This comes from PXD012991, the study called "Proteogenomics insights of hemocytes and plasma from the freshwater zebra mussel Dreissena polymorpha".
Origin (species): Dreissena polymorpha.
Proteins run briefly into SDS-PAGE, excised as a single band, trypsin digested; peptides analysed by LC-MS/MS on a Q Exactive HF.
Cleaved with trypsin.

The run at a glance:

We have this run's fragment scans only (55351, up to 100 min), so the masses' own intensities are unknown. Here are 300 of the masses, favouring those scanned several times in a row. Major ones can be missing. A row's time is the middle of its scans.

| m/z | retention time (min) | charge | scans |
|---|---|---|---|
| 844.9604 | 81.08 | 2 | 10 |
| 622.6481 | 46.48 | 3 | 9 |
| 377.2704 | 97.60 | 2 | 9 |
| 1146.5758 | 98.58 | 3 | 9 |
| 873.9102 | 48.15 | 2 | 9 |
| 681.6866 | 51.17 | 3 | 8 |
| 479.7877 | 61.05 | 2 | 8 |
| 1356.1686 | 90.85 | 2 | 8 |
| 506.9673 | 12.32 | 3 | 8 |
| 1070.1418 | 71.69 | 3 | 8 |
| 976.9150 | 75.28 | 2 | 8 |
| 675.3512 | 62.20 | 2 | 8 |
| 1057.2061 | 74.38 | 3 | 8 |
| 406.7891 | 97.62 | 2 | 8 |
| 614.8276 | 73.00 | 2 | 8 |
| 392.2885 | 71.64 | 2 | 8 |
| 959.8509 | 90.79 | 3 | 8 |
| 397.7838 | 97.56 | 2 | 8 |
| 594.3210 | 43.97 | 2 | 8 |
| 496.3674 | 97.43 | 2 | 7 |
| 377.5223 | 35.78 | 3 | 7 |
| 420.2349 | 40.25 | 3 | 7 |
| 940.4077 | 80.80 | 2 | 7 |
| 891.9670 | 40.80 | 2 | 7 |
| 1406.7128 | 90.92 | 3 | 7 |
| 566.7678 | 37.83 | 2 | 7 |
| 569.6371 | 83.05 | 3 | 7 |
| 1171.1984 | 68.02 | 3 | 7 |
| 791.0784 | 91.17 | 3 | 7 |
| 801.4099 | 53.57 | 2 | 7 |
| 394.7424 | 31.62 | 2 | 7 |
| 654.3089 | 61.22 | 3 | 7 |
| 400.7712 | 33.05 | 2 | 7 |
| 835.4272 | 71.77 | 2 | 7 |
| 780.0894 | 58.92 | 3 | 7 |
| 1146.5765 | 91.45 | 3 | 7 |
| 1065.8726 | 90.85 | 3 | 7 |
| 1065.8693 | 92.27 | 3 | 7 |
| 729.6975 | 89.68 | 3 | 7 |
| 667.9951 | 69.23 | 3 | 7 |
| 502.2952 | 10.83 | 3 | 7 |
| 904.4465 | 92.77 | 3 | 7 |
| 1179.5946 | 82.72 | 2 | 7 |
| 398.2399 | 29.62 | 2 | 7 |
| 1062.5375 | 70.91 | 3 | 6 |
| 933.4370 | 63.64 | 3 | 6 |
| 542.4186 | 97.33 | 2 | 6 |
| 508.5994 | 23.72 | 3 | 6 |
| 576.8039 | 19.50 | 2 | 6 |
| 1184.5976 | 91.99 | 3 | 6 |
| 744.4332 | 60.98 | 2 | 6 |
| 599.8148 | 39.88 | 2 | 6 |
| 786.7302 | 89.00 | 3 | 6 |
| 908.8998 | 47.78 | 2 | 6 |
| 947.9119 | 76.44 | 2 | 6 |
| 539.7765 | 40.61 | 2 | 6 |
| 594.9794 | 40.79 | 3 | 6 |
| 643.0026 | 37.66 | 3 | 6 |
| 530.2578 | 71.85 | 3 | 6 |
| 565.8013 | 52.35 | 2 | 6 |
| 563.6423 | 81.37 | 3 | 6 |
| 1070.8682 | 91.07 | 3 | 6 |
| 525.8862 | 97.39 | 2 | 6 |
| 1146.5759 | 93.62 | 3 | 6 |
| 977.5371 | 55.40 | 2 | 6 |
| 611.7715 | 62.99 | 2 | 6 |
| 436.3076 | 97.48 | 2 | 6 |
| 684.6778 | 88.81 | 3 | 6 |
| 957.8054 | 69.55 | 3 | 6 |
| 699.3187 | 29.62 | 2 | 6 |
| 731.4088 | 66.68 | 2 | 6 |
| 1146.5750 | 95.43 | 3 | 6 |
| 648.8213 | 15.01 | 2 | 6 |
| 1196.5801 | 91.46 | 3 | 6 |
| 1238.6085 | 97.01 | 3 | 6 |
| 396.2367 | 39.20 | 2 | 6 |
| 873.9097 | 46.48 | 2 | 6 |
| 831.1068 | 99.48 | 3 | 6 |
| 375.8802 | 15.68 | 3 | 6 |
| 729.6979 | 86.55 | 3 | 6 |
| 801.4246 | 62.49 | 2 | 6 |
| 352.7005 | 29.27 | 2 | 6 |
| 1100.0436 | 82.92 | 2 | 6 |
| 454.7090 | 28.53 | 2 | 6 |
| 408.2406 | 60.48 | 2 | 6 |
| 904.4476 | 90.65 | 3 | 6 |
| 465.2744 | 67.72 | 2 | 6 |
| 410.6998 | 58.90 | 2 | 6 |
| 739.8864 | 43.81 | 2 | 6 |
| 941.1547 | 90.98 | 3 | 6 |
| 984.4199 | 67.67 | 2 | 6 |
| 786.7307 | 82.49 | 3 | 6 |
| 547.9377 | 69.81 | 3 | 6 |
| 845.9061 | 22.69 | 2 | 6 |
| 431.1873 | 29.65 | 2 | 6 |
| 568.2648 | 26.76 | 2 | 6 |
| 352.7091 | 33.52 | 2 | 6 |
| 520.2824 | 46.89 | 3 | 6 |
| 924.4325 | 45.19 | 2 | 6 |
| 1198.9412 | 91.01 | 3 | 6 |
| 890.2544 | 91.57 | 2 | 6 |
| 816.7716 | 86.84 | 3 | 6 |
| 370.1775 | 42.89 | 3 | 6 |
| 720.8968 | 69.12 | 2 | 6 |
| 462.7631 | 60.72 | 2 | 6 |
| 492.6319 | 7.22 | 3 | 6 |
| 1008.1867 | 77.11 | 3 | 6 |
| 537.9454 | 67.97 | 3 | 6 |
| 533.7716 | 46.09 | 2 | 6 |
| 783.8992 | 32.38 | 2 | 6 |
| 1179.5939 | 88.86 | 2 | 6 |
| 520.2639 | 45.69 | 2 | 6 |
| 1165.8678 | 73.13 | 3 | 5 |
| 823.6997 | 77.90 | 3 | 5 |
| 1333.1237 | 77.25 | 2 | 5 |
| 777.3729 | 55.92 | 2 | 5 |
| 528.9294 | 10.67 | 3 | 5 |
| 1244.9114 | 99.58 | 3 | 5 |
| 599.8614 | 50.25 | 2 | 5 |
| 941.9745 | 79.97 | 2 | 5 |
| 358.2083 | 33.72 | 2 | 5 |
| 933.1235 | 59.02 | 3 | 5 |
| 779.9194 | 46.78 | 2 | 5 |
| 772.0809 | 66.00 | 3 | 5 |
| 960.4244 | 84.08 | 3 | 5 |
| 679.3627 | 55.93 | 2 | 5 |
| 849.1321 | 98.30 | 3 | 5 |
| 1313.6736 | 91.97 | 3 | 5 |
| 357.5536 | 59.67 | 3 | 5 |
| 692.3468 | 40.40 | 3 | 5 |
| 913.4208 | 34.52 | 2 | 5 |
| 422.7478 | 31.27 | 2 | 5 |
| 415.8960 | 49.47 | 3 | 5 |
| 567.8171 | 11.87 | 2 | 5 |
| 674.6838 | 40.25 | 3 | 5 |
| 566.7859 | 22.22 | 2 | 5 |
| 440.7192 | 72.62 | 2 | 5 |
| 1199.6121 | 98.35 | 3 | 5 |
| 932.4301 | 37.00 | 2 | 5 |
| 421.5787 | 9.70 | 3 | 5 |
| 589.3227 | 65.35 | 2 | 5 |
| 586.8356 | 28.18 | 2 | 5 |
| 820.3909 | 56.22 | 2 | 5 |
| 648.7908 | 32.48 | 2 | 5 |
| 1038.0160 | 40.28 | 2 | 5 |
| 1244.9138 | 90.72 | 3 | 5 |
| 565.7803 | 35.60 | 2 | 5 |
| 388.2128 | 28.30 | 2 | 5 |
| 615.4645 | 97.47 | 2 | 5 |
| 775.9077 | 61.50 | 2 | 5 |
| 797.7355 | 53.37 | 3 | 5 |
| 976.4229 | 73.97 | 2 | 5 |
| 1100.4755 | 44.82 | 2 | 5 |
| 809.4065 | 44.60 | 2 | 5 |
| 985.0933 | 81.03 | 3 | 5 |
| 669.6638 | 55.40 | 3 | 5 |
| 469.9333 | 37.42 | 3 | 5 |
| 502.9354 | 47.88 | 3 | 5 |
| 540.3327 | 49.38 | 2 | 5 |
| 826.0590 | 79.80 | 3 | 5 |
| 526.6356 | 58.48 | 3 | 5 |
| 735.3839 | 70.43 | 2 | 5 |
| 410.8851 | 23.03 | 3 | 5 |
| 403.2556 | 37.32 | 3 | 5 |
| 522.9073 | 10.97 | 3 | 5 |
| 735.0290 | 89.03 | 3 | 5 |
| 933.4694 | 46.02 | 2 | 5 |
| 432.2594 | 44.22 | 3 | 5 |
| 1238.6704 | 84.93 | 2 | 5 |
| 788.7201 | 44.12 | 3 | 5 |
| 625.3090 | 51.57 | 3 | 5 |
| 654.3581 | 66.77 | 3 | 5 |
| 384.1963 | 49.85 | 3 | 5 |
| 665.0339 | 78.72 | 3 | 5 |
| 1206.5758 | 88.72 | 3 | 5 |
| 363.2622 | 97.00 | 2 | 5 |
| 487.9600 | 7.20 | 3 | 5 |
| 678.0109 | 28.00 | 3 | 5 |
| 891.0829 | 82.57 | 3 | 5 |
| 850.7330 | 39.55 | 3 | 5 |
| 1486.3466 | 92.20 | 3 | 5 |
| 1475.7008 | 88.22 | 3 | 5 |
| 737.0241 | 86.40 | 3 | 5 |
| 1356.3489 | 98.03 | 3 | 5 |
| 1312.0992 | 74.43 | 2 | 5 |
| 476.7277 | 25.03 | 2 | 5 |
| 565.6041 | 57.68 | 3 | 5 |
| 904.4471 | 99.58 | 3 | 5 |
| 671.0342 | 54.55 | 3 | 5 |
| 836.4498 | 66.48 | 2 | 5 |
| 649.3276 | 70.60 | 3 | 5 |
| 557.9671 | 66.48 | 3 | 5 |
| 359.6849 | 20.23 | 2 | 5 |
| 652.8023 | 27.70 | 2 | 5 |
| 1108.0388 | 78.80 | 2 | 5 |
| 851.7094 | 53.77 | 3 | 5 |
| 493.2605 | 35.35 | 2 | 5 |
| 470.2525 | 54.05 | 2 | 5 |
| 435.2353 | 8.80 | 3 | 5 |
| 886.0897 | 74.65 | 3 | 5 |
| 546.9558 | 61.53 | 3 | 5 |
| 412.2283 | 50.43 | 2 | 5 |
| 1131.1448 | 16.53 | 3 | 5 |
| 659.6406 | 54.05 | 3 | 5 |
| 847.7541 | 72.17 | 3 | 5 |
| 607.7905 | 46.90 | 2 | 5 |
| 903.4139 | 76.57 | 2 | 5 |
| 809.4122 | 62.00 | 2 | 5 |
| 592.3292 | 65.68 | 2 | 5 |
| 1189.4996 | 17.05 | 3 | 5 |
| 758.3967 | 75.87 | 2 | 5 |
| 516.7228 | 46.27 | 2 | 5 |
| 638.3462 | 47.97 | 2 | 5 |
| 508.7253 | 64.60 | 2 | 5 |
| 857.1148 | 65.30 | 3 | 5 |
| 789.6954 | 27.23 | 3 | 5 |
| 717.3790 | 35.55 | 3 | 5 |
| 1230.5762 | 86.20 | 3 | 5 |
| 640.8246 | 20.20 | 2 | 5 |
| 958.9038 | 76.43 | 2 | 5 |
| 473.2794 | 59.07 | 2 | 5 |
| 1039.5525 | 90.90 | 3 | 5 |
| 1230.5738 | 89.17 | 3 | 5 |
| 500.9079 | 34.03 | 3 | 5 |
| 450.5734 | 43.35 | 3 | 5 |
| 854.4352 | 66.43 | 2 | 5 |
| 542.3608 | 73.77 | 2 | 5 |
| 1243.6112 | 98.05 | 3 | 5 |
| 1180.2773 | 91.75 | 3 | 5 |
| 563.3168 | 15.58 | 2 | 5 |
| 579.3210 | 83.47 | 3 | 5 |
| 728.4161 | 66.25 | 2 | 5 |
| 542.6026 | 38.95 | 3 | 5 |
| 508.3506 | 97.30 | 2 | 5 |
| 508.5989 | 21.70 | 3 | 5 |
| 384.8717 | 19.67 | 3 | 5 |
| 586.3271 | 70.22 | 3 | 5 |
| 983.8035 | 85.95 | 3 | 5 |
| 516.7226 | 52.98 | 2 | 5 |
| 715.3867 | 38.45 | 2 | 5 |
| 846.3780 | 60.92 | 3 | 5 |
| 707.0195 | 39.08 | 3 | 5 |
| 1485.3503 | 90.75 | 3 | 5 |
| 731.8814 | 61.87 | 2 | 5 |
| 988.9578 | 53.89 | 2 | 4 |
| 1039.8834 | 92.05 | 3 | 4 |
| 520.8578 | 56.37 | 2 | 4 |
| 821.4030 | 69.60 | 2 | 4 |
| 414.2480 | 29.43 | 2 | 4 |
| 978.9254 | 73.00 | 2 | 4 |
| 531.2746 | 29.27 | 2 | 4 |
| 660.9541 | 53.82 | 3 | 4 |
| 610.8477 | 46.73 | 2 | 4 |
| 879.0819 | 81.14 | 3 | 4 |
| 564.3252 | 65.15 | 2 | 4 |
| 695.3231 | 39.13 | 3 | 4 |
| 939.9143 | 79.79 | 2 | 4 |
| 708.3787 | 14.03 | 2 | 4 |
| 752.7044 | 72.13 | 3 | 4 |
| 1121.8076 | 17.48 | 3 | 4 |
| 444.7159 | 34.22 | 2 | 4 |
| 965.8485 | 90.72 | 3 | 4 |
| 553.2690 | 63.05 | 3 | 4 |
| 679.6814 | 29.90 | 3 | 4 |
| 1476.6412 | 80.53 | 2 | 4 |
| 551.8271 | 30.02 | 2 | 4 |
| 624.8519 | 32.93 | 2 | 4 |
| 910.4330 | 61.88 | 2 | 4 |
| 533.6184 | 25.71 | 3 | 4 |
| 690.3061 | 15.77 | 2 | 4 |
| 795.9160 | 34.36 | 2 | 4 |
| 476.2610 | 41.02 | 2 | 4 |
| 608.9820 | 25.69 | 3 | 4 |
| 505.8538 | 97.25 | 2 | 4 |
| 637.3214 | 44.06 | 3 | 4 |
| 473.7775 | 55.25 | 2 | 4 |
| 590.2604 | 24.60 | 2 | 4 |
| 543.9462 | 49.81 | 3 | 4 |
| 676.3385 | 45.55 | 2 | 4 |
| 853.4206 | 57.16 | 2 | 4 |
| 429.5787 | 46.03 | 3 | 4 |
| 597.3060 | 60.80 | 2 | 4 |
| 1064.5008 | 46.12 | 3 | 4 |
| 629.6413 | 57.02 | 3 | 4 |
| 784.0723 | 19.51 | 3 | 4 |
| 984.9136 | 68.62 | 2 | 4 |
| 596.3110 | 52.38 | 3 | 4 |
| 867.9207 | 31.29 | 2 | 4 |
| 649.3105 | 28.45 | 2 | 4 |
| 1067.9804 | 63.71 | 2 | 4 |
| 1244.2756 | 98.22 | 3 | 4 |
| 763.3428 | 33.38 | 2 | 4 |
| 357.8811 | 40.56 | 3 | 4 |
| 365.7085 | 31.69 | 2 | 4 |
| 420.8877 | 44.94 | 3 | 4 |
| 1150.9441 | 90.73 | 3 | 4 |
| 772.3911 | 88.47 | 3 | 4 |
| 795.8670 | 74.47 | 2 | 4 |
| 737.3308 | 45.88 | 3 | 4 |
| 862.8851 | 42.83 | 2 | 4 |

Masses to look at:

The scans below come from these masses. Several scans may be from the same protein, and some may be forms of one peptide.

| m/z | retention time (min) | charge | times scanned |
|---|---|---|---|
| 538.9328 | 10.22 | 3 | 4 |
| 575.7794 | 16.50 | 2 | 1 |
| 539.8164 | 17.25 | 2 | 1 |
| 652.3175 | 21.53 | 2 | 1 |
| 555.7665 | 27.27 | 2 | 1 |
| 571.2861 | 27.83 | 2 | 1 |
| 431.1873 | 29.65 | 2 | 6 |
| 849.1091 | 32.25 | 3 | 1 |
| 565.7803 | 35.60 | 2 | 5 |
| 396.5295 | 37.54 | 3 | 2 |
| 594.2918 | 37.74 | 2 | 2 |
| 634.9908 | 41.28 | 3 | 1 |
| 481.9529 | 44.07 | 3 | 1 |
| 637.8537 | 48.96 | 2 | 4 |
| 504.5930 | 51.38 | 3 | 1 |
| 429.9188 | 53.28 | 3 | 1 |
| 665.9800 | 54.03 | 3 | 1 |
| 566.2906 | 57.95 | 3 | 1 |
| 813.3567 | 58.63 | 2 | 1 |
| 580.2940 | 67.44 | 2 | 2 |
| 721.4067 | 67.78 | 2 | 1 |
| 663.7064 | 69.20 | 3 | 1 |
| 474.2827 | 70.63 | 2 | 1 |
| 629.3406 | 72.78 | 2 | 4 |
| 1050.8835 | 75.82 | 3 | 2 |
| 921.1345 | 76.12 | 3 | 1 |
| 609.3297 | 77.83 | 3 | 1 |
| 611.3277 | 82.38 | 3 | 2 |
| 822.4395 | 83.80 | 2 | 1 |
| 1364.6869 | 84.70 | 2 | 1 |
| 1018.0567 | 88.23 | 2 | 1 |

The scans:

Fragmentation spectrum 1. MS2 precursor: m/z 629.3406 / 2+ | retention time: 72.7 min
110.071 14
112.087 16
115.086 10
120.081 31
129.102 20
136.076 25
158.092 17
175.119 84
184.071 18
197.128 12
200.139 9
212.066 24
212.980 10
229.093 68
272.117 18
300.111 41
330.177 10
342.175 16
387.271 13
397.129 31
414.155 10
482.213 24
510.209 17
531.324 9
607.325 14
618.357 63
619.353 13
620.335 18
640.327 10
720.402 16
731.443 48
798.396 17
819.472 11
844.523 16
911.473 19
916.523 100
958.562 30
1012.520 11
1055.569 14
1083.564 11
Proposed sequence: C(+39.99)RNIISALTAR
P(correct): 0.75
Protein: Uncharacterized protein (DPMN_037637, A0A9D4RQ01), if the peptide is right
Annotation: y1 (175.119) | y6 (618.357) | y7 (731.443) | b2 (300.111) | b3-NH3 (397.129) | y9 (958.562) | b8 (911.473) | prec-H2O^2 (620.335) | a2 (272.117) | y1-NH3 (158.092) | b7 (798.396) | b4-NH3 (510.209) | immonium R-NH3 (112.087) | y8 (844.523) | a10 (1055.569) | b10 (1083.564) | b9 (1012.520) | b3 (414.155) | b5 (640.327) | y3-NH3 (330.177) | y5 (531.324)

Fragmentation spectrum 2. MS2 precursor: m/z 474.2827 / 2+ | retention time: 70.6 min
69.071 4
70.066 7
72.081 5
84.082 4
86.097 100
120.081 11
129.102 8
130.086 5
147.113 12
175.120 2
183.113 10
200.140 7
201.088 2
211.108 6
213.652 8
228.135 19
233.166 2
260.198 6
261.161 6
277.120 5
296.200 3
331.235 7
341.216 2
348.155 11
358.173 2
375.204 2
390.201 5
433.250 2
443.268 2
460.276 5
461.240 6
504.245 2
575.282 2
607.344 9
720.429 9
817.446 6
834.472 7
Proposed sequence: INLFEAIK
P(correct): 0.99
Protein: CNH domain-containing protein (DPMN_090461, A0A9D4KZR8)
Annotation: immonium L/I (86.097) | b2 (228.135) | y1 (147.113) | int. FEA (348.155) | immonium F (120.081) | y6 (720.429) | y5 (607.344) | y1-H2O (129.102) | a2 (200.140) | y7 (834.472) | y3 (331.235) | y2 (260.198) | b2-NH3 (211.108) | int. LFEA (461.240) | y7-NH3 (817.446) | int. LF (261.161) | int. LFE (390.201) | int. FE (277.120) | y4 (460.276) | y1-NH3 (130.086) | immonium K-NH3 (84.082) | int. LF-CO (233.166) | int. NLF (375.204) | int. NLFE (504.245) | int. EA (201.088) | b3 (341.216)

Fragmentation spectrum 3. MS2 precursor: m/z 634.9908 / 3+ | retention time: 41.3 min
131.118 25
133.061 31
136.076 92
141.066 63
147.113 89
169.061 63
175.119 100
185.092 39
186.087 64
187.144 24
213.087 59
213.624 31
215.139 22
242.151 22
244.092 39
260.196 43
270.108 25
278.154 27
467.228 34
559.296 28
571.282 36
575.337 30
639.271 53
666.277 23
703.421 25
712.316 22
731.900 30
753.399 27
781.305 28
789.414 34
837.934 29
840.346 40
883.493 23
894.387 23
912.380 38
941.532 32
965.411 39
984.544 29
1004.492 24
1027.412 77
Proposed sequence: ANPDGSYTITHK(+43.01)SEVIK
P(correct): 0.40
Protein: C2 domain-containing protein (DPMN_004836, A0A9D4MSB7), if the peptide is right
Annotation: immonium Y (136.076) | y1 (147.113) | b2 (186.087) | b2-NH3 (169.061) | y2 (260.196) | y5 (575.337) | y8 (984.544) | y13^2 (753.399) | int. PDG (270.108) | y7 (883.493)

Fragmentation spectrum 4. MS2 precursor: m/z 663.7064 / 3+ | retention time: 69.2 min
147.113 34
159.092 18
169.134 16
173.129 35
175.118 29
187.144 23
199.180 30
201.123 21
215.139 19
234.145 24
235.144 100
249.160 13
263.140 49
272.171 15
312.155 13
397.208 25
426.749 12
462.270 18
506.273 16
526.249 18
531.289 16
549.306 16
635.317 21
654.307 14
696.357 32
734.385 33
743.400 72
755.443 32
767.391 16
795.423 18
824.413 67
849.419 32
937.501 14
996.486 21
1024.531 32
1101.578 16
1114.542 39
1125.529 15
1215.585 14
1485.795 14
Proposed sequence: VYLKPPGPLSLGLQEYSK
P(correct): 0.99
Protein: CNH domain-containing protein (DPMN_090461, A0A9D4KZR8)
Annotation: a2 (235.144) | y14^2 (743.400) | y7 (824.413) | b2 (263.140) | int. LS-CO (173.129) | y1 (147.113) | y9 (1024.531) | b7 (755.443) | y3 (397.208) | y2 (234.145) | int. LS (201.123) | y4 (526.249) | int. PPGPL (462.270) | int. PPGPLS (549.306) | y6 (767.391) | y14 (1485.795) | y5 (654.307) | y8 (937.501) | b8^2 (426.749)

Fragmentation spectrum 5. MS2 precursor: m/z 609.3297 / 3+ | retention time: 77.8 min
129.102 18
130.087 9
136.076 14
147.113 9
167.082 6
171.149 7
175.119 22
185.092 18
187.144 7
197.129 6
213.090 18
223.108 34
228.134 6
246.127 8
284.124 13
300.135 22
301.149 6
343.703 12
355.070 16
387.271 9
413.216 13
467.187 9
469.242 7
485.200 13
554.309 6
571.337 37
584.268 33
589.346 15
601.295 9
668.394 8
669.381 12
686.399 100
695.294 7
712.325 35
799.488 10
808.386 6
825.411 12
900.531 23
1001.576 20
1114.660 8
Proposed sequence: DPASNVQITTIPW(+15.99)IVR
P(correct): 0.75
Protein: Uncharacterized protein (DPMN_037637, A0A9D4RQ01), if the peptide is right
Annotation: y5 (686.399) | y4-H2O (571.337) | b7 (712.325) | b6 (584.268) | y7 (900.531) | y1 (175.119) | int. PW(+15.99) (300.135) | y8 (1001.576) | a2 (185.092) | y4 (589.346) | int. IPW(+15.99) (413.216) | b5 (485.200) | b3 (284.124) | y5^2 (343.703) | b8 (825.411) | y6 (799.488) | b5-H2O (467.187) | y3 (387.271) | y9 (1114.660) | int. PASNV (469.242) | b7-NH3 (695.294) | b8-NH3 (808.386) | int. SNV (301.149) | int. VQ (228.134)

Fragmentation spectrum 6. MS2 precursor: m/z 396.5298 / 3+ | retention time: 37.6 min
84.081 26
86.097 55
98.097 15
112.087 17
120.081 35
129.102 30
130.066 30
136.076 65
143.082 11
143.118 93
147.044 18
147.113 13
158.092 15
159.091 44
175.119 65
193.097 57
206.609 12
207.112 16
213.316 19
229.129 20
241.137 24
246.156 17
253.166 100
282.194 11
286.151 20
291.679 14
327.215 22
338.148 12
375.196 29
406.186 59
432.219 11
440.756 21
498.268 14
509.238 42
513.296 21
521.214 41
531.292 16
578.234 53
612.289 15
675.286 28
Proposed sequence: GLRWPGDC(+57.02)AR
P(correct): 0.99
Protein: Uncharacterized protein (DPMN_037637, A0A9D4RQ01)
Annotation: a2 (143.118) | y1 (175.119) | y3 (406.186) | immonium L/I (86.097) | y5 (578.234) | immonium W (159.091) | y8^2 (509.238) | y4 (521.214) | y6 (675.286) | b3 (327.215) | b4 (513.296) | y2-NH3 (229.129) | immonium R-NH3 (112.087) | y2 (246.156) | y1-NH3 (158.092) | y6^2 (338.148)

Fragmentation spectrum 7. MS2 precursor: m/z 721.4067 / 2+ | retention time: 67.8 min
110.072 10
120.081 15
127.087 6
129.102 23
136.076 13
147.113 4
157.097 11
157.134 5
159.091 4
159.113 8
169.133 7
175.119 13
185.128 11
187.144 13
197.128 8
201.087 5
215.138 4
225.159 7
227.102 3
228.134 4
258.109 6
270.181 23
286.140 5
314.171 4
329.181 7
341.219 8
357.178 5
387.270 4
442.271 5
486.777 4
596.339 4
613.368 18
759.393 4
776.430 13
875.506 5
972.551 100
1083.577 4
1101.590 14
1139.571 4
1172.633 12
Proposed sequence: GVLAEPVYPEIVR
P(correct): 0.99
Protein: Serine/threonine protein phosphatase 2A regulatory subunit (DPMN_174582, A0A9D4IH93)
Annotation: y8 (972.551) | a2 (129.102) | b3 (270.181) | y5 (613.368) | y9 (1101.590) | immonium Y (136.076) | y6 (776.430) | y1 (175.119) | y10 (1172.633) | int. LA (185.128) | b2 (157.097) | b4 (341.219) | int. PV (197.128) | int. PV-CO (169.133) | int. LA-CO (157.134) | int. AE (201.087) | y7 (875.506) | y6-NH3 (759.393) | int. LAE (314.171) | y8^2 (486.777) | y9-H2O (1083.577) | y5-NH3 (596.339) | y3 (387.270) | int. EP (227.102)

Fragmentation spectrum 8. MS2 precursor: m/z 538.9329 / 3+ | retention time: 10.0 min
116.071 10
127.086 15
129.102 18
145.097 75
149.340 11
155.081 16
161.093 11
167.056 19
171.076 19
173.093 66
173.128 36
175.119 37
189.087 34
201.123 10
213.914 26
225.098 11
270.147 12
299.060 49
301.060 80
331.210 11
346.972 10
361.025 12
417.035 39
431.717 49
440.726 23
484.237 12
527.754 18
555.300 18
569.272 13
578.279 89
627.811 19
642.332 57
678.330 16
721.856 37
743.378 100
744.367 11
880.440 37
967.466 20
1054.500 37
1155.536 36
Proposed sequence: no peptide assigned

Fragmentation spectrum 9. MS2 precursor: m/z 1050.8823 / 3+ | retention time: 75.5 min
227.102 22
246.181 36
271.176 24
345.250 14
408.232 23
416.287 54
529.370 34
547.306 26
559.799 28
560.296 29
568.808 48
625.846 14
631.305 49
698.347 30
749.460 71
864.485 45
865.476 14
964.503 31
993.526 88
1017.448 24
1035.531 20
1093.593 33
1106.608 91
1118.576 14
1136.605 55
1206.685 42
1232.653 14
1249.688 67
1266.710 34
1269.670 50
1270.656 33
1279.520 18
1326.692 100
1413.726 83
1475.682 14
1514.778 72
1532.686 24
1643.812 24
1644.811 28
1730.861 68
Proposed sequence: no peptide assigned

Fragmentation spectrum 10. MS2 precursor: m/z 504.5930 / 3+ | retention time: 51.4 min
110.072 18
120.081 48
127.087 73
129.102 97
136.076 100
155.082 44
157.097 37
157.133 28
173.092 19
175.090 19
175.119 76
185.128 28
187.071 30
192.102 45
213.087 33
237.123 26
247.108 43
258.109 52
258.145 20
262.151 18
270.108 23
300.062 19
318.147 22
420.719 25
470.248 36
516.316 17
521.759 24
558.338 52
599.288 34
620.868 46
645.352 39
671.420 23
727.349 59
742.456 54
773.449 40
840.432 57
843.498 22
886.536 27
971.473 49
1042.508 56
Proposed sequence: VGEALAMLQEHASR
P(correct): 0.99
Protein: CNH domain-containing protein (DPMN_090461, A0A9D4KZR8)
Annotation: a2 (129.102) | y1 (175.119) | y6 (727.349) | y7 (840.432) | int. GEA (258.109) | y8 (971.473) | b2 (157.097) | y4 (470.248) | y5 (599.288) | y7^2 (420.719) | y9^2 (521.759) | a3 (258.145) | immonium H (110.072) | y2 (262.151)
Apparently also in the isolation window: GPDPEKIKEILDR, charge 3, m/z 503.95; its peaks: b2 (155.082) | b3 (270.108) | y4 (516.316) | y6 (773.449) | y7 (886.536)

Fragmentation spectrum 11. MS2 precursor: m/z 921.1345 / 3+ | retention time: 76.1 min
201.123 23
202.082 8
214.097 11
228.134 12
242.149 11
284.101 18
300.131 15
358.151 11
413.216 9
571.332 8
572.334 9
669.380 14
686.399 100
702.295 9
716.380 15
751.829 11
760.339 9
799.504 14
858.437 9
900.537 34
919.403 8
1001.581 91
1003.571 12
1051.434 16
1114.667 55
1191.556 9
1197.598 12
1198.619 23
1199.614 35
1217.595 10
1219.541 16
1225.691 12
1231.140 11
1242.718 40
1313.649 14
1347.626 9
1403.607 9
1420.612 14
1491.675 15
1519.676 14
Proposed sequence: WNGYC(+57.02)VRDPASNVQITTIPW(+15.99)IVR
P(correct): 0.35
Protein: Uncharacterized protein (DPMN_037637, A0A9D4RQ01), if the peptide is right
Annotation: y5 (686.399) | y8 (1001.581) | y9 (1114.667) | y10 (1242.718) | y7 (900.537) | b2-NH3 (284.101) | b8 (1051.434) | b10 (1219.541) | a13 (1491.675) | y5-NH3 (669.380) | b12 (1420.612) | b13 (1519.676) | y10-NH3 (1225.691) | int. VQ (228.134) | b13-NH3^2 (751.829) | b3 (358.151) | y21^2 (1231.140) | int. QI (242.149) | b12-NH3^2 (702.295) | b12-NH3 (1403.607) | b13^2 (760.339) | int. IPW(+15.99) (413.216) | y4-H2O (571.332) | b7-NH3 (919.403) | int. SN (202.082)

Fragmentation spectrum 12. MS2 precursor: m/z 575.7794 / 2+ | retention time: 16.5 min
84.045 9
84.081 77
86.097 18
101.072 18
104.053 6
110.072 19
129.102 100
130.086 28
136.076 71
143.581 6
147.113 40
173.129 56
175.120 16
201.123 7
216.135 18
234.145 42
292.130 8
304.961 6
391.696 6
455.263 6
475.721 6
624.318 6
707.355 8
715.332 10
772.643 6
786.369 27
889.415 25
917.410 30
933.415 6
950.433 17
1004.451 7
Proposed sequence: SLQDRDAMSK
P(correct): 0.99
Protein: C2 domain-containing protein (DPMN_004836, A0A9D4MSB7)
Annotation: y1-H2O (129.102) | immonium K-NH3 (84.081) | a2 (173.129) | y2 (234.145) | y1 (147.113) | b8 (917.410) | y1-NH3 (130.086) | b7 (786.369) | a8 (889.415) | immonium Q (101.072) | y2-H2O (216.135) | immonium L/I (86.097) | y8 (950.433) | b6 (715.332) | immonium Q-NH3 (84.045) | y6 (707.355) | b2 (201.123) | b9 (1004.451) | immonium M (104.053) | y8-NH3 (933.415) | y8^2 (475.721)

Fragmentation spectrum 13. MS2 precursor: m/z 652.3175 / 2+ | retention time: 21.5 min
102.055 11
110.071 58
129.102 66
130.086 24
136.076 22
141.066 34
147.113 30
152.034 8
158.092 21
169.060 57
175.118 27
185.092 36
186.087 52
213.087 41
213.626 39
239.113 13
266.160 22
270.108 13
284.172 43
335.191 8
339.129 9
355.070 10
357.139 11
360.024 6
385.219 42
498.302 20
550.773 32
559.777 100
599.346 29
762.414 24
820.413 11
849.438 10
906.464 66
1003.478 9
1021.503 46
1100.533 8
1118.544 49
Proposed sequence: ANPDGSYTITHK
P(correct): 0.99
Protein: C2 domain-containing protein (DPMN_004836, A0A9D4MSB7)
Annotation: y10^2 (559.777) | y8 (906.464) | y1-H2O (129.102) | immonium H (110.071) | b2-NH3 (169.060) | b2 (186.087) | y10 (1118.544) | y9 (1021.503) | y2 (284.172) | y3 (385.219) | int. PD (213.087) | int. PD-CO (185.092) | y10-H2O^2 (550.773) | y1 (147.113) | y5 (599.346) | y6 (762.414) | y1-NH3 (130.086) | y2-H2O (266.160) | immonium Y (136.076) | a2 (158.092) | y4 (498.302) | int. TH (239.113) | int. PDG (270.108) | int. PDGS (357.139) | y7 (849.438) | y9-H2O (1003.478) | y10-H2O (1100.533)

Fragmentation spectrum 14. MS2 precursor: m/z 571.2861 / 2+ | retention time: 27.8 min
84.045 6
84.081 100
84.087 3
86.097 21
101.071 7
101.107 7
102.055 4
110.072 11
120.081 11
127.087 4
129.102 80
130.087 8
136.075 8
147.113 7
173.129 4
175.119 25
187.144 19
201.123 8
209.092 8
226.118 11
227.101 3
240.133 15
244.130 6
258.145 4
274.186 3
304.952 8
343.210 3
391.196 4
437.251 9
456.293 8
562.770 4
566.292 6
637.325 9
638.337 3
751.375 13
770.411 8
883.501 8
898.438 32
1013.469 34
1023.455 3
Proposed sequence: KDFNAEYVR
P(correct): 0.99
Protein: Uncharacterized protein (DPMN_037637, A0A9D4RQ01)
Annotation: immonium K-NH3 (84.081) | y8 (1013.469) | y7 (898.438) | y1 (175.119) | y6 (751.375) | b2-H2O (226.118) | immonium F (120.081) | y5 (637.325) | y3 (437.251) | immonium Y (136.075) | a1 (101.107) | y4 (566.292) | immonium E-H2O (84.045) | b2 (244.130) | prec-NH3^2 (562.770) | b3 (391.196) | immonium E (102.055) | y2 (274.186) | b2-NH3 (227.101)

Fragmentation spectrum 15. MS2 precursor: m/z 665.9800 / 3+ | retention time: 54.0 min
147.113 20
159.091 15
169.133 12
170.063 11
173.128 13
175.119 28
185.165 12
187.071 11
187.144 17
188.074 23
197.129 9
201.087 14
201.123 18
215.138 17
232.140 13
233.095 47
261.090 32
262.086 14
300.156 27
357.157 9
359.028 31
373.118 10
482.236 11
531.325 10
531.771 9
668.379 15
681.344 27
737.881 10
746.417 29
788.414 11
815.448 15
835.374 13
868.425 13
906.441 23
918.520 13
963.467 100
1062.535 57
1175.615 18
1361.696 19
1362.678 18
Proposed sequence: MEC(+57.02)TLGEIVGC(+57.02)GSGRIEK
P(correct): 0.99
Protein: C2 domain-containing protein (DPMN_004836, A0A9D4MSB7)
Annotation: y9 (963.467) | y10 (1062.535) | a2 (233.095) | b2 (261.090) | y7 (746.417) | int. LGE (300.156) | y13^2 (681.344) | y8 (906.441) | y1 (147.113) | y11 (1175.615) | int. TL-CO (187.144) | int. TL (215.138) | int. C(+57.02)T (262.086) | y16^2 (868.425) | int. GE (187.071) | y15^2 (788.414) | y9^2 (482.236) | y14^2 (737.881) | int. TL-H2O (197.129) | y10^2 (531.771)

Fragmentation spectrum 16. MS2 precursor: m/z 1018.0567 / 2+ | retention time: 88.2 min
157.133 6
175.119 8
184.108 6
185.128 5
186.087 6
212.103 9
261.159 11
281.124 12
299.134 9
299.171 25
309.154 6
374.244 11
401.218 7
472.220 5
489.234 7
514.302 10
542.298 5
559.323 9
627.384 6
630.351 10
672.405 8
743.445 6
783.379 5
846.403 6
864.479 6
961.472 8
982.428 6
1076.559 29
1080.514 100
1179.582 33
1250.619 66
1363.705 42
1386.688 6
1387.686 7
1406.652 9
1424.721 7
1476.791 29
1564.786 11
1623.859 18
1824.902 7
Proposed sequence: IGQLFLIAVPAEFTTMAGR
P(correct): 0.99
Protein: Neutral ceramidase (DPMN_035704, A0A9D4RM88)
Annotation: y10 (1080.514) | y12 (1250.619) | y13 (1363.705) | y11 (1179.582) | y14 (1476.791) | b3 (299.171) | y15 (1623.859) | int. LFL (374.244) | int. LF (261.159) | b5 (559.323) | y1 (175.119) | b6 (672.405) | int. GQ (186.087) | int. IA-CO (157.133) | y7 (783.379) | b5-NH3 (542.298) | int. IA (185.128)

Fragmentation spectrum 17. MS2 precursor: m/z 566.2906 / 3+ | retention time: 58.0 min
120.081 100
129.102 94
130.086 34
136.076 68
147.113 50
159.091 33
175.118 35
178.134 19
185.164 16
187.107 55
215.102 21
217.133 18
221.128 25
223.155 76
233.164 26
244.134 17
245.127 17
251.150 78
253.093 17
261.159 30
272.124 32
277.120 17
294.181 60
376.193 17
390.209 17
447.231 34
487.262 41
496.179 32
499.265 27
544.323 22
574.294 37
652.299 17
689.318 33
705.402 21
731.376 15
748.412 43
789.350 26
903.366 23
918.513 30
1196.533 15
Proposed sequence: LKFEIYDVDSPSQR
P(correct): 0.90
Protein: C2 domain-containing protein (DPMN_004836, A0A9D4MSB7)
Annotation: immonium F (120.081) | immonium Y (136.076) | y4 (487.262) | y5 (574.294) | y1 (175.118) | y6 (689.318) | int. SPS (272.124) | y3 (390.209) | y4^2 (244.134)

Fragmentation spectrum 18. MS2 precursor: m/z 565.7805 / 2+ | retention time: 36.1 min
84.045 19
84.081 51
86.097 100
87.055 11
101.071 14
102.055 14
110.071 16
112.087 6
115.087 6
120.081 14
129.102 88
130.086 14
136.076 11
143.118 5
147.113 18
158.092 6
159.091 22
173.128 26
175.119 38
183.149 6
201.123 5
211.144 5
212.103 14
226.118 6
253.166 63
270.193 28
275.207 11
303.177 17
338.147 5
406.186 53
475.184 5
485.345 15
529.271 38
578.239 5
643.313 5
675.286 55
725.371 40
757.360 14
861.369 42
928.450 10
Against scan 6, the neutral mass is about 57.02 Da lighter. The peaks in common include that scan's y1, y3, y5, y6 and y6^2. Shifted by that mass: that scan's b3 to 270.193 (b2 here).
Proposed sequence: LRWPGDC(+57.02)AR
P(correct): 0.99
Protein: Uncharacterized protein (DPMN_037637, A0A9D4RQ01)
Annotation: immonium L/I (86.097) | b2-NH3 (253.166) | y6 (675.286) | y3 (406.186) | y7 (861.369) | b6 (725.371) | y1 (175.119) | b2 (270.193) | immonium W (159.091) | immonium R-NH3 (112.087) | y1-NH3 (158.092) | y6^2 (338.147) | y5 (578.239)

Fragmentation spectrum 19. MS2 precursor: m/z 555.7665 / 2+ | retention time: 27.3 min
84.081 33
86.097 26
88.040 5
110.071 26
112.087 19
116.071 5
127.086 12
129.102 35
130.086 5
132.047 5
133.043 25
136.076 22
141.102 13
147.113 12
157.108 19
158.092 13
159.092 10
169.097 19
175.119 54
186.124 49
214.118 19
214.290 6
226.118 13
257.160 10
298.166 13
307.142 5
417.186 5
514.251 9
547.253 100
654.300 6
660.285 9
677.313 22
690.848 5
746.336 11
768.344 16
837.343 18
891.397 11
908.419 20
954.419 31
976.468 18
Proposed sequence: RWNGYC(+57.02)VR
P(correct): 0.99
Protein: Uncharacterized protein (DPMN_037637, A0A9D4RQ01)
Annotation: prec-NH3^2 (547.253) | y1 (175.119) | y7 (954.419) | immonium C(cam) (133.043) | immonium Y (136.076) | b5 (677.313) | immonium R-NH3 (112.087) | y1-H2O (157.108) | b6 (837.343) | y6 (768.344) | y1-NH3 (158.092) | y2-NH3 (257.160) | immonium W (159.092) | b4 (514.251) | b5-NH3 (660.285) | y5 (654.300) | y3-NH3 (417.186)

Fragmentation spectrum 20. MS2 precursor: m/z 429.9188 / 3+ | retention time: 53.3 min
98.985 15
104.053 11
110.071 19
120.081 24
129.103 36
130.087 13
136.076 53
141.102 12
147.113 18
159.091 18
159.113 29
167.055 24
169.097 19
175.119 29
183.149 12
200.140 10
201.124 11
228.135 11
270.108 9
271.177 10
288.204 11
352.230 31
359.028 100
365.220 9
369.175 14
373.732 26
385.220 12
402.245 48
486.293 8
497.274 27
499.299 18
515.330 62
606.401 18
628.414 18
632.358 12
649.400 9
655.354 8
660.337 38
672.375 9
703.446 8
Proposed sequence: KPDGVYIINLR
P(correct): 0.99
Protein: Small ribosomal subunit protein uS2 (DPMN_026449, A0A9D4REK5)
Annotation: y4 (515.330) | immonium Y (136.076) | y3 (402.245) | b6 (660.337) | y1 (175.119) | b5 (497.274) | y5 (628.414) | int. PDGV (369.175) | y3-NH3 (385.220) | y2 (288.204) | y2-NH3 (271.177) | int. PDG (270.108)

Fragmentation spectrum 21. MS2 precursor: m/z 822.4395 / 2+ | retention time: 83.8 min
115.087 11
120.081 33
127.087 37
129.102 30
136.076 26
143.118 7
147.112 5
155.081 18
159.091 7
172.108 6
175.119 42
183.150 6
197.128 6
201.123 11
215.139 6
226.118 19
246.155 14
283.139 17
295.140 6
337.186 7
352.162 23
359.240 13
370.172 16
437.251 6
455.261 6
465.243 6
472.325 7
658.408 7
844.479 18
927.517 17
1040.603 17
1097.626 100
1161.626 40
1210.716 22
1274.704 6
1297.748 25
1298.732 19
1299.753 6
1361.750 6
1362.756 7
Proposed sequence: GPQSIGLM(+15.99)WWLLAR
P(correct): 0.99
Protein: Small ribosomal subunit protein uS2 (DPMN_026449, A0A9D4REK5)
Annotation: y9-CH4SO (1097.626) | y1 (175.119) | y9 (1161.626) | a2 (127.087) | y11-CH4SO (1297.748) | b4-H2O (352.162) | y10-CH4SO (1210.716) | int. PQ (226.118) | b2 (155.081) | y6 (844.479) | y7-CH4SO (927.517) | b3 (283.139) | y8-CH4SO (1040.603) | b4 (370.172) | y2 (246.155) | y3 (359.240) | int. SI (201.123) | y11+i (1362.756) | y4 (472.325) | immonium W (159.091) | y5 (658.408) | y10 (1274.704) | b5-H2O (465.243) | y11 (1361.750)

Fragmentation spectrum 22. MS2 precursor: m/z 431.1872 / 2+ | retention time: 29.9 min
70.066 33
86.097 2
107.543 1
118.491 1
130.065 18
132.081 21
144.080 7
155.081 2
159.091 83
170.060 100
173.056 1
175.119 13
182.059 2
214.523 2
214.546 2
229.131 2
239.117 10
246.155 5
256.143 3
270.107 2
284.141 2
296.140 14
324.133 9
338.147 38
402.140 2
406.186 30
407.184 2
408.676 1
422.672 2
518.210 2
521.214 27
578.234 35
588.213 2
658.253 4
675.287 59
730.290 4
Relative to scan 18, the neutral mass is about 269.19 Da lighter. The peaks in common include that scan's y1, y3, y5, y6 and y6^2.
Proposed sequence: WPGDC(+57.02)AR
P(correct): 0.99
Protein: Uncharacterized protein (DPMN_037637, A0A9D4RQ01)
Annotation: immonium W (159.091) | y6 (675.287) | y6^2 (338.147) | y5 (578.234) | immonium P (70.066) | y3 (406.186) | y4 (521.214) | y1 (175.119) | y2 (246.155) | a2 (256.143) | int. PGD (270.107) | int. PG (155.081) | prec-NH3^2 (422.672) | b2 (284.141) | y2-NH3 (229.131) | int. GD (173.056)

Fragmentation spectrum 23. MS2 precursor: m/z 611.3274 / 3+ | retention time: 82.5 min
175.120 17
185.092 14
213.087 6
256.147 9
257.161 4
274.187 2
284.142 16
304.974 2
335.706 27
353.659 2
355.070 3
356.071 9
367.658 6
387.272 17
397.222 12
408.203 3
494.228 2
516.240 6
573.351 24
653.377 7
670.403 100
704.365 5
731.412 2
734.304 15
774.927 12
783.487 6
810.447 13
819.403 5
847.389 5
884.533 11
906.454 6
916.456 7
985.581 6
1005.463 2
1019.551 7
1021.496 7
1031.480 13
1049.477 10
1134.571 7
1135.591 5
Proposed sequence: unassigned

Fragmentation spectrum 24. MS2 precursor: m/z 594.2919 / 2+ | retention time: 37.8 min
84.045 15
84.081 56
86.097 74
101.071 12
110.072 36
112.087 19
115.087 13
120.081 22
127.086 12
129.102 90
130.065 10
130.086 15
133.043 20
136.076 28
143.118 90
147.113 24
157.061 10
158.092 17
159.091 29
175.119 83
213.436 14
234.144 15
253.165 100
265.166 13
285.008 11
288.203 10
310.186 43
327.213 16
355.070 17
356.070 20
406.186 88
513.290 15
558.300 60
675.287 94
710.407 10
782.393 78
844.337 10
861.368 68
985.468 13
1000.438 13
The same neutral mass as scan 6, in a different charge state and at about the same time. The peaks in common include scan 6's b3, b4, y1, y3 and y6.
Proposed sequence: GLRWPGDC(+57.02)AR
P(correct): 0.80
Protein: Uncharacterized protein (DPMN_037637, A0A9D4RQ01), if the peptide is right
Annotation: y6 (675.287) | a2 (143.118) | y3 (406.186) | y1 (175.119) | b7 (782.393) | immonium L/I (86.097) | y7 (861.368) | b3-NH3 (310.186) | immonium W (159.091) | immonium C(cam) (133.043) | immonium R-NH3 (112.087) | y1-NH3 (158.092) | b3 (327.213) | b4 (513.290) | y8-NH3 (1000.438) | y7-NH3 (844.337)

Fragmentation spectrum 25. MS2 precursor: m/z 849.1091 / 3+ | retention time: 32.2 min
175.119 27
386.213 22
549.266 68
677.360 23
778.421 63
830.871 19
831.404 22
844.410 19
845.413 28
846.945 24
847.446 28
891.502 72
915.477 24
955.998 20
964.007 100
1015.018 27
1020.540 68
Proposed sequence: LSTSQTPHSQTDKLELTKYPNR with an M+1 precursor
P(correct): 0.90
Protein: carnitine O-palmitoyltransferase (DPMN_049566, A0A9D4CFY1)
Annotation: y16^2 (964.007) | y7 (891.502) | y8 (1020.540) | y6 (778.421) | y14^2+i (847.446) | y1 (175.119) | y14^2 (846.945) | y15^2 (915.477) | y5 (677.360) | y3 (386.213)

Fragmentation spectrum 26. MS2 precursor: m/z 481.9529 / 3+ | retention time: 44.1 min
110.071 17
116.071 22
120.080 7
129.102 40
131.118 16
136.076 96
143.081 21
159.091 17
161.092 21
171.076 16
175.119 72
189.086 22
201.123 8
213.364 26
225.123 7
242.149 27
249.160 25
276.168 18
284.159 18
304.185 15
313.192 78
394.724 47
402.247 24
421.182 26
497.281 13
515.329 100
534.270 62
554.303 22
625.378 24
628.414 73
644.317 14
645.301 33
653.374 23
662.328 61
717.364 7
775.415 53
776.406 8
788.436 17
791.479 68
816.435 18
Against scan 20, this peptide measures about 156.10 Da heavier. Shared peaks include that scan's y1, y3, y4 and y5. Shifted by that mass: that scan's b5 to 653.374 (b6 here), b6 to 816.435 (b7 here).
Proposed sequence: RKPDGVYIINLR
P(correct): 0.99
Protein: Small ribosomal subunit protein uS2 (DPMN_026449, A0A9D4REK5)
Annotation: y4 (515.329) | immonium Y (136.076) | y5 (628.414) | y1 (175.119) | y6 (791.479) | y3 (402.247) | a6 (625.378) | b6 (653.374) | b5 (554.303) | b7 (816.435) | a7 (788.436) | b4 (497.281)

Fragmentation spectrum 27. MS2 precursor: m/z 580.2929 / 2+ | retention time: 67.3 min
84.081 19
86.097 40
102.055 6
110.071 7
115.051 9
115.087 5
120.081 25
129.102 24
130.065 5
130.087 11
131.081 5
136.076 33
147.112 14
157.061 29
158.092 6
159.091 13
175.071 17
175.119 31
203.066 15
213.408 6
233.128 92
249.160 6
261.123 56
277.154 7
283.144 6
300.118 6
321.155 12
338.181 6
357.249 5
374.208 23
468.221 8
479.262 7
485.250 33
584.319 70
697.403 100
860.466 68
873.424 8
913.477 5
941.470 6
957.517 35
Proposed sequence: SDPYLVFYR
P(correct): 0.99
Protein: C2 domain-containing protein (DPMN_004836, A0A9D4MSB7)
Annotation: y5 (697.403) | int. PY-CO (233.128) | y4 (584.319) | y6 (860.466) | int. PY (261.123) | immonium L/I (86.097) | y7 (957.517) | y3 (485.250) | immonium Y (136.076) | y1 (175.119) | immonium F (120.081) | int. PYL (374.208) | a2 (175.071) | b2 (203.066) | y2-NH3 (321.155) | y3-NH3 (468.221) | y7^2 (479.262) | int. YL (277.154) | y1-NH3 (158.092) | b3 (300.118) | y2 (338.181) | int. YL-CO (249.160)

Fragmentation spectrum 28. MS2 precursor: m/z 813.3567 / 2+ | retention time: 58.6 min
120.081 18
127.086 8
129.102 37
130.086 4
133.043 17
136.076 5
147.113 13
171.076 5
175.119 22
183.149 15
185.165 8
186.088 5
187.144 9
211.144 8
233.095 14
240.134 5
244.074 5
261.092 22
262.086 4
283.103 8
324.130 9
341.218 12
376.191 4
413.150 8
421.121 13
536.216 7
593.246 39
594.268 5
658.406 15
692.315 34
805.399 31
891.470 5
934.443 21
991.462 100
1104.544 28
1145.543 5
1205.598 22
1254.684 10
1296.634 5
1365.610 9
Against scan 15, this peptide measures about 370.22 Da lighter. Recurring here: scan 15's b2. Moved by the same mass: scan 15's y7 to 376.191 (y4 here), y9 to 593.246 (y6 here), y10 to 692.315 (y7 here), y11 to 805.399 (y8 here).
Proposed sequence: MEC(+57.02)TLGEIVGC(+57.02)GSGR
P(correct): 0.99
Protein: C2 domain-containing protein (DPMN_004836, A0A9D4MSB7)
Annotation: y10 (991.462) | y6 (593.246) | y7 (692.315) | y8 (805.399) | y11 (1104.544) | y12 (1205.598) | y1 (175.119) | b2 (261.092) | y9 (934.443) | immonium C(cam) (133.043) | a2 (233.095) | b3 (421.121) | int. C(+57.02)T-H2O (244.074) | int. C(+57.02)T (262.086) | y4 (376.191)

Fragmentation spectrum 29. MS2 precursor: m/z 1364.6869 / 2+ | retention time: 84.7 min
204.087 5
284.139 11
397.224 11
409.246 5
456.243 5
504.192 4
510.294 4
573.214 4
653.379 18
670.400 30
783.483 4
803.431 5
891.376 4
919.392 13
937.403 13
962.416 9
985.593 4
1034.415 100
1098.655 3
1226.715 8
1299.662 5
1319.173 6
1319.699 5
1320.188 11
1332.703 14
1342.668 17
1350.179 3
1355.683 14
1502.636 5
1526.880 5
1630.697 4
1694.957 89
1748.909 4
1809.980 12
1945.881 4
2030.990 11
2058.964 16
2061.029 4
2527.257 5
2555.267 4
Proposed sequence: WN(-17.03)GYC(+57.02)VRDPASNVQITTIPWIVR
P(correct): 0.35
Protein: Uncharacterized protein (DPMN_037637, A0A9D4RQ01), if the peptide is right
Annotation: b8 (1034.415) | y15 (1694.957) | y5 (670.400) | y5-NH3 (653.379) | b18 (2058.964) | prec-H2O^2 (1355.683) | b7 (919.392) | y16 (1809.980) | int. PW (284.139) | int. IPW (397.224) | y10 (1226.715) | y13 (1526.880) | b13 (1502.636) | b4 (504.192) | y8 (985.593) | b17 (1945.881) | y6 (783.483) | b14 (1630.697) | y9 (1098.655)

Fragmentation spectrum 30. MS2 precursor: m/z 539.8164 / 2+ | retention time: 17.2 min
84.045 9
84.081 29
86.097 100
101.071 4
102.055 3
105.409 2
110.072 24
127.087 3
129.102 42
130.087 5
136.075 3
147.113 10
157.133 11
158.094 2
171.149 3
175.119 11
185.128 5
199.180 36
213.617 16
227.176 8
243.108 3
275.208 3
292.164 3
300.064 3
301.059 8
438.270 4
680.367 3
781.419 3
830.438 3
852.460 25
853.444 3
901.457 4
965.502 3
Proposed sequence: IIATNQYKK
P(correct): 0.99
Protein: Neutral ceramidase (DPMN_035704, A0A9D4RM88)
Annotation: immonium L/I (86.097) | y1-H2O (129.102) | a2 (199.180) | immonium K-NH3 (84.081) | y7 (852.460) | int. IA-CO (157.133) | y1 (147.113) | immonium Q-NH3 (84.045) | b2 (227.176) | y1-NH3 (130.087) | int. IA (185.128) | y3 (438.270) | immonium Q (101.071) | y5 (680.367) | int. NQ (243.108) | y2 (275.208) | y6 (781.419) | immonium Y (136.075) | int. YK (292.164)

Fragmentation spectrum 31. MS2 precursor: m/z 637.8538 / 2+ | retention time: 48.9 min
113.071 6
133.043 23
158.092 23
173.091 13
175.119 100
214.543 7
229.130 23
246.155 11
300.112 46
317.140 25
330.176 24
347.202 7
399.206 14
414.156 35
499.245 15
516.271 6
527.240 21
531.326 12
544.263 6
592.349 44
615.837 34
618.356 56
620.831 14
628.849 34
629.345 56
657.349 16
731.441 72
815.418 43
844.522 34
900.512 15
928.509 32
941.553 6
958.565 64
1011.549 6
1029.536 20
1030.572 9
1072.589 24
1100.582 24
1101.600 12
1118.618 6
Proposed sequence: C(+57.02)RNIISALTAR
P(correct): 0.99
Protein: Uncharacterized protein (DPMN_037637, A0A9D4RQ01)
Annotation: y1 (175.119) | y7 (731.441) | y9 (958.565) | y6 (618.356) | prec-NH3^2 (629.345) | b2-NH3 (300.112) | b7 (815.418) | b3-NH3 (414.156) | y8 (844.522) | prec-H2O^2 (628.849) | b8 (928.509) | b2 (317.140) | y3-NH3 (330.176) | b10 (1100.582) | a10 (1072.589) | a1 (133.043) | y2-NH3 (229.130) | y1-NH3 (158.092) | b4-NH3 (527.240) | b9 (1029.536) | b5 (657.349) | a8 (900.512) | b7-H2O^2 (399.206) | int. TA (173.091) | y5 (531.326) | y2 (246.155) | y3 (347.202) | b4 (544.263) | y9-NH3 (941.553) | b9-H2O (1011.549) | a4 (516.271)

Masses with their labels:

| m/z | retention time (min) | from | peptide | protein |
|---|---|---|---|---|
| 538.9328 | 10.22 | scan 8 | no label | - |
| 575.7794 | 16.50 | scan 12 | SLQDRDAMSK | C2 domain-containing protein (A0A9D4MSB7) |
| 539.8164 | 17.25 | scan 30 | IIATNQYKK | Neutral ceramidase (A0A9D4RM88) |
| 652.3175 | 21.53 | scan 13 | ANPDGSYTITHK | C2 domain-containing protein (A0A9D4MSB7) |
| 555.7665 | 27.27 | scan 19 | RWNGYC(+57.02)VR | Uncharacterized protein (A0A9D4RQ01) |
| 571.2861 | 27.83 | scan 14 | KDFNAEYVR | Uncharacterized protein (A0A9D4RQ01) |
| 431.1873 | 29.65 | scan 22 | WPGDC(+57.02)AR | Uncharacterized protein (A0A9D4RQ01) |
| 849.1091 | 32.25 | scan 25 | LSTSQTPHSQTDKLELTKYPNR with an M+1 precursor | carnitine O-palmitoyltransferase (A0A9D4CFY1) |
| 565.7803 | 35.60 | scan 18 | LRWPGDC(+57.02)AR | Uncharacterized protein (A0A9D4RQ01) |
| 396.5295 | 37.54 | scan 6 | GLRWPGDC(+57.02)AR | Uncharacterized protein (A0A9D4RQ01) |
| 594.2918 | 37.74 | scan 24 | GLRWPGDC(+57.02)AR (uncertain) | Uncharacterized protein (A0A9D4RQ01), if the peptide is right |
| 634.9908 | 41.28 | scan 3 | ANPDGSYTITHK(+43.01)SEVIK (only a guess) | C2 domain-containing protein (A0A9D4MSB7), if the peptide is right |
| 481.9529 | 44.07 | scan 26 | RKPDGVYIINLR | Small ribosomal subunit protein uS2 (A0A9D4REK5) |
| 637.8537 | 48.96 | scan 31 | C(+57.02)RNIISALTAR | Uncharacterized protein (A0A9D4RQ01) |
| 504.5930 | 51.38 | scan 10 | VGEALAMLQEHASR | CNH domain-containing protein (A0A9D4KZR8) |
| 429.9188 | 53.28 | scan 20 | KPDGVYIINLR | Small ribosomal subunit protein uS2 (A0A9D4REK5) |
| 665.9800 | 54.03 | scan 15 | MEC(+57.02)TLGEIVGC(+57.02)GSGRIEK | C2 domain-containing protein (A0A9D4MSB7) |
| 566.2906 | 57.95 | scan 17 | LKFEIYDVDSPSQR | C2 domain-containing protein (A0A9D4MSB7) |
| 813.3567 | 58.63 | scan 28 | MEC(+57.02)TLGEIVGC(+57.02)GSGR | C2 domain-containing protein (A0A9D4MSB7) |
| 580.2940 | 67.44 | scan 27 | SDPYLVFYR | C2 domain-containing protein (A0A9D4MSB7) |
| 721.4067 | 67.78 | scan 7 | GVLAEPVYPEIVR | Serine/threonine protein phosphatase 2A regulatory subunit (A0A9D4IH93) |
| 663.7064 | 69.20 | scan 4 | VYLKPPGPLSLGLQEYSK | CNH domain-containing protein (A0A9D4KZR8) |
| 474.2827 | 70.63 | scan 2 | INLFEAIK | CNH domain-containing protein (A0A9D4KZR8) |
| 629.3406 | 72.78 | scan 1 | C(+39.99)RNIISALTAR (uncertain) | Uncharacterized protein (A0A9D4RQ01), if the peptide is right |
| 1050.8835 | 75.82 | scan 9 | no label | - |
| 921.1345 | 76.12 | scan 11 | WNGYC(+57.02)VRDPASNVQITTIPW(+15.99)IVR (only a guess) | Uncharacterized protein (A0A9D4RQ01), if the peptide is right |
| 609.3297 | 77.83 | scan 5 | DPASNVQITTIPW(+15.99)IVR (uncertain) | Uncharacterized protein (A0A9D4RQ01), if the peptide is right |
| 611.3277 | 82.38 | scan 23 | no label | - |
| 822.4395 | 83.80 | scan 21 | GPQSIGLM(+15.99)WWLLAR | Small ribosomal subunit protein uS2 (A0A9D4REK5) |
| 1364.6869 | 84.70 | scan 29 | WN(-17.03)GYC(+57.02)VRDPASNVQITTIPWIVR (only a guess) | Uncharacterized protein (A0A9D4RQ01), if the peptide is right |
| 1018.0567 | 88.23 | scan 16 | IGQLFLIAVPAEFTTMAGR | Neutral ceramidase (A0A9D4RM88) |

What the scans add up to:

- Scans 2, 4 and 10: 3 peptides of CNH domain-containing protein (DPMN_090461, A0A9D4KZR8). These scans cover residues 740-757 and 763-784 of its 850 residues.
- Scans 6, 14, 18, 19, 22 and 31: 6 peptides of Uncharacterized protein (DPMN_037637, A0A9D4RQ01). These scans cover residues 23-31, 40-49, 66-73 and 94-104 of its 129 residues. Scans 1, 5, 11, 24 and 29 may belong here too.
- Scans 12, 13, 15, 17, 27 and 28: 6 peptides of C2 domain-containing protein (DPMN_004836, A0A9D4MSB7). These scans cover residues 1-10, 60-73, 83-100 and 143-163 of its 492 residues. Scan 3 may belong here too.
- Scans 16 and 30: 2 peptides of Neutral ceramidase (DPMN_035704, A0A9D4RM88). These scans cover residues 323-331 and 448-466 of its 745 residues.
- Scans 20, 21 and 26: 3 peptides of Small ribosomal subunit protein uS2 (DPMN_026449, A0A9D4REK5). These scans cover residues 41-52 and 167-180 of its 305 residues.